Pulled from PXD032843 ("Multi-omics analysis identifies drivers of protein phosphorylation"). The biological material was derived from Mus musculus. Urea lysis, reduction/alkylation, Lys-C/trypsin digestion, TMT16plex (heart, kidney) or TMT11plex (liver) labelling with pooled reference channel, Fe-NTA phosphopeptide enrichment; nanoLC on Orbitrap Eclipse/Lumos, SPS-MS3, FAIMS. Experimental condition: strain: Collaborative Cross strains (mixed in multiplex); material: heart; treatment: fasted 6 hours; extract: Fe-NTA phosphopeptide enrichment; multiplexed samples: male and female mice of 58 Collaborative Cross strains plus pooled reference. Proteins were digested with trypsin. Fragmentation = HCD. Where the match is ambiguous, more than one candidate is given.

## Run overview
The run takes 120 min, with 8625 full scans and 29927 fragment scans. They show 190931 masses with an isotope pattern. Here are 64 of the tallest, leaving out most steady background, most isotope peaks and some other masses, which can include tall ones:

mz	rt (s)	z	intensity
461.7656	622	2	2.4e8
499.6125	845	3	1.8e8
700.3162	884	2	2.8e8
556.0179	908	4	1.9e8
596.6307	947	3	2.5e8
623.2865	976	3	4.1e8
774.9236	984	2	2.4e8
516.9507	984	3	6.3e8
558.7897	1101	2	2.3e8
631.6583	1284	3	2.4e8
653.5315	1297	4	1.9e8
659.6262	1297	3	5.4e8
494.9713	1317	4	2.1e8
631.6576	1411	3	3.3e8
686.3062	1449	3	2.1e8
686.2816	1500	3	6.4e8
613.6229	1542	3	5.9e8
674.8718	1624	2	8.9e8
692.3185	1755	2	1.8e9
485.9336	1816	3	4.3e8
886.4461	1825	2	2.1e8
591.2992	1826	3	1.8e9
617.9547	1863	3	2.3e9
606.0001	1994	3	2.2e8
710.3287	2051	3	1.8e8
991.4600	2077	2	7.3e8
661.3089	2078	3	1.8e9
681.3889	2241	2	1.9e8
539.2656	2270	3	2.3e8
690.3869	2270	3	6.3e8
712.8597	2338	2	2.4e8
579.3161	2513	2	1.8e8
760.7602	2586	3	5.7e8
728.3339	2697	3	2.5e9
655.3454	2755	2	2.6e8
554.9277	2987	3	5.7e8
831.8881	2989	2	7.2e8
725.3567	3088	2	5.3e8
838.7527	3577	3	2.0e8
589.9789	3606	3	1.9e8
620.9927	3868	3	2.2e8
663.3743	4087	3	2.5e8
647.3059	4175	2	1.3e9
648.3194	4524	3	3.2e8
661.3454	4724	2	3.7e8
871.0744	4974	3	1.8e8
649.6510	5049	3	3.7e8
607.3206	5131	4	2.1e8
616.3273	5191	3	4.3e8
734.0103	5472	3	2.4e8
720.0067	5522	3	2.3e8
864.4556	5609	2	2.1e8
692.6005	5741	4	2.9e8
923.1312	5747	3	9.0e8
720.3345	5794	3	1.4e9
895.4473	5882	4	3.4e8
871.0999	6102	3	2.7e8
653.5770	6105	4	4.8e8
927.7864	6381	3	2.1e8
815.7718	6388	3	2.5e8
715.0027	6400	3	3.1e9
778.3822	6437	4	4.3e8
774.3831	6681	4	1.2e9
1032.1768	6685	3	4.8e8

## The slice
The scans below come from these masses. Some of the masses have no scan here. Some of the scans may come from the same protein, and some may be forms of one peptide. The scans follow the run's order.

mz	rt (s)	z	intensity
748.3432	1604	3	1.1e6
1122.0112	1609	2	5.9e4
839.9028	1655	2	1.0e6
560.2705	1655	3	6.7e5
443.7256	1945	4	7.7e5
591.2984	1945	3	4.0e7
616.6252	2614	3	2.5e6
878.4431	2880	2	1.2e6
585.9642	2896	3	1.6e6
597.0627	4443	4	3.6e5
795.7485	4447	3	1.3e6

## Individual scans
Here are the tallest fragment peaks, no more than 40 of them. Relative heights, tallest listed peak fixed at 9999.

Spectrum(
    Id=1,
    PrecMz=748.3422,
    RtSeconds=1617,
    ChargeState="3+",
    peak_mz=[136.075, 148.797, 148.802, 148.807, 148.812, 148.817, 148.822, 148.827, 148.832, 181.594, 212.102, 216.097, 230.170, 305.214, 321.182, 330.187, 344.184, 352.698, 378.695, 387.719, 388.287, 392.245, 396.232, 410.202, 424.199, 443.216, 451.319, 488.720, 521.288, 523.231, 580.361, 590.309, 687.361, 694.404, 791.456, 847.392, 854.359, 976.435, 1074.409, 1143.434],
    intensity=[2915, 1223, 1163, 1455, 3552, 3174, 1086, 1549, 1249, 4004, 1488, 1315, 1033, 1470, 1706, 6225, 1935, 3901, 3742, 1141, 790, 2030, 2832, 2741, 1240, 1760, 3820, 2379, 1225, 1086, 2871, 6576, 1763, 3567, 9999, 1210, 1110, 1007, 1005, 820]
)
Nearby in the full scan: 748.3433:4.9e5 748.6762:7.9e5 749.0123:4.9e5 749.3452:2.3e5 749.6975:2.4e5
Possible sequences:
* (+304.21)-SES(+79.97)PC(+57.02)ESQYPNEK(+304.21) (very strong, 99%)
Protein: THO complex subunit 2 (Thoc2, B1AZI6)
Assigned peaks: 136.075 (imm Y), 212.102 (int. PN), 216.097 (int. SQ), 305.214 (tag ion), 387.719 (y_4-NH3++), 392.245 (b_1+), 396.232 (y_4++), 451.319 (y_1+), 521.288 (b_2+), 580.361 (y_2+), 590.309 (b_3-H3PO4+), 687.361 (b_4-H3PO4+), 694.404 (y_3+), 791.456 (y_4+), 847.392 (b_5-H3PO4+), 976.435 (b_6-H3PO4+), 1074.409 (b_6+), 1143.434 (b_7-H2O+)

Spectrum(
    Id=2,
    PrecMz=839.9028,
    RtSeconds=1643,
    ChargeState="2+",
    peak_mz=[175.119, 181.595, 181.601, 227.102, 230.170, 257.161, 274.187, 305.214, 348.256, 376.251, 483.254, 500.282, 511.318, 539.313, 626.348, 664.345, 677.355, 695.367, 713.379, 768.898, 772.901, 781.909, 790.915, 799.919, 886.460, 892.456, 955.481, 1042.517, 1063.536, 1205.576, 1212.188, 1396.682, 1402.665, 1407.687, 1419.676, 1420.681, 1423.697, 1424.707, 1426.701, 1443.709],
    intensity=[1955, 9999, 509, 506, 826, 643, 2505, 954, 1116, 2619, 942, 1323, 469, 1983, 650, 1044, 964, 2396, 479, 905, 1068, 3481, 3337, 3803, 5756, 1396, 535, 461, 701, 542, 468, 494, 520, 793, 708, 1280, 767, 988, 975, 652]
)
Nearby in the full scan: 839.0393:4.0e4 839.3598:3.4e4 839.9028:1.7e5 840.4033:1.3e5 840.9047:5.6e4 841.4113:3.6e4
Possible sequences:
* (+304.21)-AYSS(+79.97)PSTTPEVR (strong, 90%)
Protein: Protein Smaug homolog 1 (Samd4a, Q8CBY1)
Assigned peaks: 175.119 (y_1+), 227.102 (int. PE), 257.161 (y_2-NH3+), 274.187 (y_2+), 305.214 (tag ion), 348.256 (a_1+), 376.251 (b_1+), 483.254 (y_4-NH3+), 500.282 (y_4+), 511.318 (a_2+), 539.313 (b_2+), 626.348 (b_3+), 695.367 (b_4-H3PO4+), 790.915 (prec-H3PO4++), 886.460 (y_8+), 955.481 (y_9-H3PO4+), 1042.517 (y_10-H3PO4+), 1205.576 (y_11-H3PO4+)

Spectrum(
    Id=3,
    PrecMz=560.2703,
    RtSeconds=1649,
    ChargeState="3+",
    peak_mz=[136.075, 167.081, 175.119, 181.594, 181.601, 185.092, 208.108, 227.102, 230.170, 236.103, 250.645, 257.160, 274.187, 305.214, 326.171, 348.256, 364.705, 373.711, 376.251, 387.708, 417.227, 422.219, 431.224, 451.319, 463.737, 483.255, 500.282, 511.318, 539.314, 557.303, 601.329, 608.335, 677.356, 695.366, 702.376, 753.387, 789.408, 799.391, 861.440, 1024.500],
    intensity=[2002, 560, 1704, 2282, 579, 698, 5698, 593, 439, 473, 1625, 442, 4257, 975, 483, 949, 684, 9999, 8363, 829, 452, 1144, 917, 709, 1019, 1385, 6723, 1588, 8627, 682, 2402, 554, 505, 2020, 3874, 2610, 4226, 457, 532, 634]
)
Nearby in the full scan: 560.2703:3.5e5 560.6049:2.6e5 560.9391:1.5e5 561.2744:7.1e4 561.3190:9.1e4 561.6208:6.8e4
Same neutral mass as scan 2, in a different charge state and at about the same time. Recurring here: that scan's b_1+, b_2+, y_1+, y_2+ and y_4+.
Possible sequences:
* (+304.21)-AYSS(+79.97)PSTTPEVR (weak, 60%)
* (+304.21)-AYS(+79.97)SPSTTPEVR (very weak, 35%)
Protein: Protein Smaug homolog 1 (Samd4a, Q8CBY1)
Assigned peaks, taking the likeliest candidate: 136.075 (imm Y), 167.081 (int. PS-H2O), 175.119 (y_1+), 185.092 (int. PS), 227.102 (int. PE), 250.645 (y_4++), 257.160 (y_2-NH3+), 274.187 (y_2+), 305.214 (tag ion), 326.171 (int. PEV), 348.256 (a_1+), 376.251 (b_1+), 483.255 (y_4-NH3+), 500.282 (y_4+), 511.318 (a_2+), 539.314 (b_2+), 601.329 (y_5+), 608.335 (b_3-H2O+), 695.366 (b_4-H3PO4+), 702.376 (y_6+), 789.408 (y_7+)

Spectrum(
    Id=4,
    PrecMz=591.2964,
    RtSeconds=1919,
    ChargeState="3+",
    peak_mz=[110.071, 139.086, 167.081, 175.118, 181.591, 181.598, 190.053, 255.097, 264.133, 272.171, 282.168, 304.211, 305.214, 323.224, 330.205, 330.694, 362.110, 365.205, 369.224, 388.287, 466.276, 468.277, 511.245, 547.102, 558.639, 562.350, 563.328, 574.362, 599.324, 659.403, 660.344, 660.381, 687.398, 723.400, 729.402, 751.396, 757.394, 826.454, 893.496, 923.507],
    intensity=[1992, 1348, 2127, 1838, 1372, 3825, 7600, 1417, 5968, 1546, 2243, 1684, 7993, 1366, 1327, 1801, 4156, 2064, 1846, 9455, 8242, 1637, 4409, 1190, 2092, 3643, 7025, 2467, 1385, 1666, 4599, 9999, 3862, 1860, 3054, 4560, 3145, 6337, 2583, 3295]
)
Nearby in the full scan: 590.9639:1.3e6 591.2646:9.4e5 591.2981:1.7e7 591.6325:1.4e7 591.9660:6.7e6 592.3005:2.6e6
Possible sequences:
* (+42.01)-M(+15.99)EK(+304.21)PPS(+79.97)PPPPPR (very strong, 99%)
Protein: Thioredoxin reductase 3 (Txnrd3, Q99MD6)
Assigned peaks: 175.118 (y_1+), 190.053 (b_1+), 255.097 (b_2-CH4SO+), 272.171 (y_2+), 282.168 (y_5++), 305.214 (tag ion), 330.694 (y_6++), 362.110 (int. PPS(+79.97)), 365.205 (y_7-H3PO4++), 369.224 (y_3+), 466.276 (y_4+), 511.245 (y_9++), 558.639 (prec-H3PO4+++), 562.350 (int. EK(+304.21)), 563.328 (y_5+), 659.403 (int. EK(+304.21)P), 660.381 (y_6+), 687.398 (b_3-CH4SO+), 723.400 (a_3+), 729.402 (y_7-H3PO4+), 751.396 (b_3+), 826.454 (y_8-H3PO4+), 923.507 (y_9-H3PO4+)

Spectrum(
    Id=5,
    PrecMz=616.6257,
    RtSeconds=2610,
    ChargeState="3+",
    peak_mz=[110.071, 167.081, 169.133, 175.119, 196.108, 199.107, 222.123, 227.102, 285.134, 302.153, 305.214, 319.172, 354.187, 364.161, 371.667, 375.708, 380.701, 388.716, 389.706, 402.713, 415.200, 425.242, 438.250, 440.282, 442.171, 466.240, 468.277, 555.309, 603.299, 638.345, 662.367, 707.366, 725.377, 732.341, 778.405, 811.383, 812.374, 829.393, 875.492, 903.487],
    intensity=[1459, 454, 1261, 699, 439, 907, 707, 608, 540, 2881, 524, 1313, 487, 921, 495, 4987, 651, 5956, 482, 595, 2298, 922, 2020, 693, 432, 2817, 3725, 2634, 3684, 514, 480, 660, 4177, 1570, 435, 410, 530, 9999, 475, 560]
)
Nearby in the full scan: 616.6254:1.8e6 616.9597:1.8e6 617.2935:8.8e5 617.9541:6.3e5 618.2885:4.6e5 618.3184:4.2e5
Possible sequences:
* (+304.21)-YSTS(+79.97)PVPEHFGSR (moderate, 75%)
* (+304.21)-YST(+79.97)SPVPEHFGSR (very weak, 25%)
Protein: RelA-associated inhibitor (Ppp1r13l, Q5I1X5)
Assigned peaks, taking the likeliest candidate: 110.071 (imm H), 175.119 (y_1+), 199.107 (int. PE-CO), 227.102 (int. PE), 285.134 (int. HF), 302.153 (y_5++), 305.214 (tag ion), 319.172 (y_3+), 364.161 (int. PEH), 415.200 (y_7++), 440.282 (a_1+), 466.240 (y_4+), 468.277 (b_1+), 555.309 (b_2+), 603.299 (y_5+), 638.345 (b_3-H2O+), 725.377 (b_4-H3PO4+), 732.341 (y_6+), 811.383 (y_7-H2O+), 812.374 (y_7-NH3+), 829.393 (y_7+)

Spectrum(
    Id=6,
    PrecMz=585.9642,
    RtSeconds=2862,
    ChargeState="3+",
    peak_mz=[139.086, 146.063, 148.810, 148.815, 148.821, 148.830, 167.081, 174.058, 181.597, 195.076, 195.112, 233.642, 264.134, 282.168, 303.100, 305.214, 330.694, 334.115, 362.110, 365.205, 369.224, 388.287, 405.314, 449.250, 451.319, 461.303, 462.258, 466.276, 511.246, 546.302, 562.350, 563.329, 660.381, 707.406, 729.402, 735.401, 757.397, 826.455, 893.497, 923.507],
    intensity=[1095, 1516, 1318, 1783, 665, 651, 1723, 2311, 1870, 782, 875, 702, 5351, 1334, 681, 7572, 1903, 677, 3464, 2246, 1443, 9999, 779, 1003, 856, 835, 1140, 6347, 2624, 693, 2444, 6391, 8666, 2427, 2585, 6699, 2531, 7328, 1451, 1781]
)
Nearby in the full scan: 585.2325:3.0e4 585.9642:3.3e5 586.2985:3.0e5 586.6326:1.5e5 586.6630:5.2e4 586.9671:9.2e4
Relative to scan 4, the neutral mass is about 16.00 Da lighter. The peaks in common include that scan's y_3+, y_4+, y_5+, y_5++, y_6+, y_6++ and y_9++. Moved by the same mass: scan 4's b_1+ to 174.058, b_3+ to 735.401.
Possible sequences:
* (+42.01)-MEK(+304.21)PPS(+79.97)PPPPPR (very strong, 99%)
Protein: Thioredoxin reductase 3 (Txnrd3, Q99MD6)
Assigned peaks: 146.063 (a_1+), 174.058 (b_1+), 195.112 (int. PP), 233.642 (y_4++), 282.168 (y_5++), 303.100 (b_2+), 305.214 (tag ion), 330.694 (y_6++), 362.110 (int. PPS(+79.97)), 365.205 (y_7-H3PO4++), 369.224 (y_3+), 449.250 (y_4-NH3+), 462.258 (y_9-H3PO4++), 466.276 (y_4+), 511.246 (y_9++), 546.302 (y_5-NH3+), 562.350 (int. EK(+304.21)), 563.329 (y_5+), 660.381 (y_6+), 707.406 (a_3+), 729.402 (y_7-H3PO4+), 735.401 (b_3+), 826.455 (y_8-H3PO4+), 923.507 (y_9-H3PO4+)

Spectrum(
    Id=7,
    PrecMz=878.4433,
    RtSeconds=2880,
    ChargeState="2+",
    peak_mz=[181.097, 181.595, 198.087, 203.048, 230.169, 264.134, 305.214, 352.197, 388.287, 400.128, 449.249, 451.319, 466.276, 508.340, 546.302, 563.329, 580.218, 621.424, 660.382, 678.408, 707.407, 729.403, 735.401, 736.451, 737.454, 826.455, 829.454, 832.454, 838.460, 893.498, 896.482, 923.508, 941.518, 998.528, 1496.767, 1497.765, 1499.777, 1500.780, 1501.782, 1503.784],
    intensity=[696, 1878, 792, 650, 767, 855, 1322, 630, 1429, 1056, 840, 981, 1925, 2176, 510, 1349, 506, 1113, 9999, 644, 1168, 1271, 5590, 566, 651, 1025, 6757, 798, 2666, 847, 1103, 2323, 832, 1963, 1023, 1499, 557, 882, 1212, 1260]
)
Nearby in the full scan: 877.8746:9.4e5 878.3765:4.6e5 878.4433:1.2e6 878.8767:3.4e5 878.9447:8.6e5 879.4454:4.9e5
The same neutral mass as scan 6, at another charge and at about the same time. Recurring here: scan 6's b_3+, y_4+, y_5+ and y_6+.
Possible sequences:
* (+42.01)-MEK(+304.21)PPS(+79.97)PPPPPR (very strong, 99%)
Protein: Thioredoxin reductase 3 (Txnrd3, Q99MD6)
Assigned peaks: 305.214 (tag ion), 352.197 (y_3-NH3+), 449.249 (y_4-NH3+), 466.276 (y_4+), 546.302 (y_5-NH3+), 563.329 (y_5+), 660.382 (y_6+), 678.408 (y_10-H3PO4++), 707.407 (a_3+), 729.403 (y_7-H3PO4+), 735.401 (b_3+), 826.455 (y_8-H3PO4+), 829.454 (prec-H3PO4++), 832.454 (b_4+), 923.508 (y_9-H3PO4+), 998.528 (b_6-H3PO4+)

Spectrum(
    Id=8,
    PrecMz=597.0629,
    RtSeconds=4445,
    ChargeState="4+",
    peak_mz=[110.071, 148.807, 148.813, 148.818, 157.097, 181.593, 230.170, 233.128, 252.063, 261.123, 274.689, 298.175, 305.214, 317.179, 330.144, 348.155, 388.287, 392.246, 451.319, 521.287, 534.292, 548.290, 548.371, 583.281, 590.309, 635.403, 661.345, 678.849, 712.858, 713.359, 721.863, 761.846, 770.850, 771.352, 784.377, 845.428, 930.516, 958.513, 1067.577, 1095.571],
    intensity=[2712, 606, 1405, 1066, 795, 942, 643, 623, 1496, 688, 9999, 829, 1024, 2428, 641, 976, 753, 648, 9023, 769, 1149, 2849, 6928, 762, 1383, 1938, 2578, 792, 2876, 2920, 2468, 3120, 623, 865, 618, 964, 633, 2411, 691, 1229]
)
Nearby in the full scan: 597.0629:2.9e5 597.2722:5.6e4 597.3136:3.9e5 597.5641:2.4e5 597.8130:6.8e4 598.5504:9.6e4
Possible sequences:
* (+304.21)-SES(+79.97)APSLHPYSPLSPK(+304.21) (strong, 85%)
* (+304.21)-SESAPS(+79.97)LHPYSPLSPK(+304.21) (very weak, 15%)
Protein: RelA-associated inhibitor (Ppp1r13l, Q5I1X5)
Assigned peaks, taking the likeliest candidate: 110.071 (imm H), 233.128 (int. PY-CO), 261.123 (int. PY), 274.689 (y_2++), 298.175 (int. PSL), 305.214 (tag ion), 330.144 (int. PYS-H2O), 348.155 (int. PYS), 392.246 (b_1+), 451.319 (y_1+), 521.287 (b_2+), 548.290 (b_8-H3PO4++), 548.371 (y_2+), 590.309 (b_3-H3PO4+), 635.403 (y_3+), 661.345 (b_4-H3PO4+), 721.863 (b_11-H3PO4++), 761.846 (b_11-H2O++), 770.850 (b_11++), 771.352 (b_11++ isotope), 845.428 (b_6-H3PO4+), 958.513 (b_7-H3PO4+), 1095.571 (b_8-H3PO4+)

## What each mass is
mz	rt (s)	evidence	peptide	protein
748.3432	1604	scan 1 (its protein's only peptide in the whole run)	(+304.21)-SES(+79.97)PC(+57.02)ESQYPNEK(+304.21)	Thoc2 (rests on one peptide)
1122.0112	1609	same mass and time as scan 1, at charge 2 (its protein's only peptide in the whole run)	(+304.21)-SES(+79.97)PC(+57.02)ESQYPNEK(+304.21)	Thoc2 (rests on one peptide)
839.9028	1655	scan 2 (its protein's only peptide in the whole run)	(+304.21)-AYSS(+79.97)PSTTPEVR	Samd4a (rests on one peptide)
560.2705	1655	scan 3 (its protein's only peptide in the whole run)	(+304.21)-AYSS(+79.97)PSTTPEVR (site uncertain)	Samd4a (rests on one peptide)
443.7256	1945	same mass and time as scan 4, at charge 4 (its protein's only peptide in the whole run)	(+42.01)-M(+15.99)EK(+304.21)PPS(+79.97)PPPPPR	Txnrd3 (rests on one peptide)
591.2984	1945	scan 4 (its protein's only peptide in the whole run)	(+42.01)-M(+15.99)EK(+304.21)PPS(+79.97)PPPPPR	Txnrd3 (rests on one peptide)
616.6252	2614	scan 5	(+304.21)-YSTS(+79.97)PVPEHFGSR (site uncertain)	Ppp1r13l
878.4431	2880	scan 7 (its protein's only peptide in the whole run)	(+42.01)-MEK(+304.21)PPS(+79.97)PPPPPR	Txnrd3 (rests on one peptide)
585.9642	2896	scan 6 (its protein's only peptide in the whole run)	(+42.01)-MEK(+304.21)PPS(+79.97)PPPPPR	Txnrd3 (rests on one peptide)
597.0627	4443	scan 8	(+304.21)-SES(+79.97)APSLHPYSPLSPK(+304.21) (site uncertain)	Ppp1r13l
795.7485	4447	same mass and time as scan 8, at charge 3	(+304.21)-SES(+79.97)APSLHPYSPLSPK(+304.21) (site uncertain)	Ppp1r13l

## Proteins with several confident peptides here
- Scans 5 and 8: 2 peptides of RelA-associated inhibitor (Ppp1r13l, Q5I1X5). These scans cover residues 70-82 and 100-115 of its 824 residues.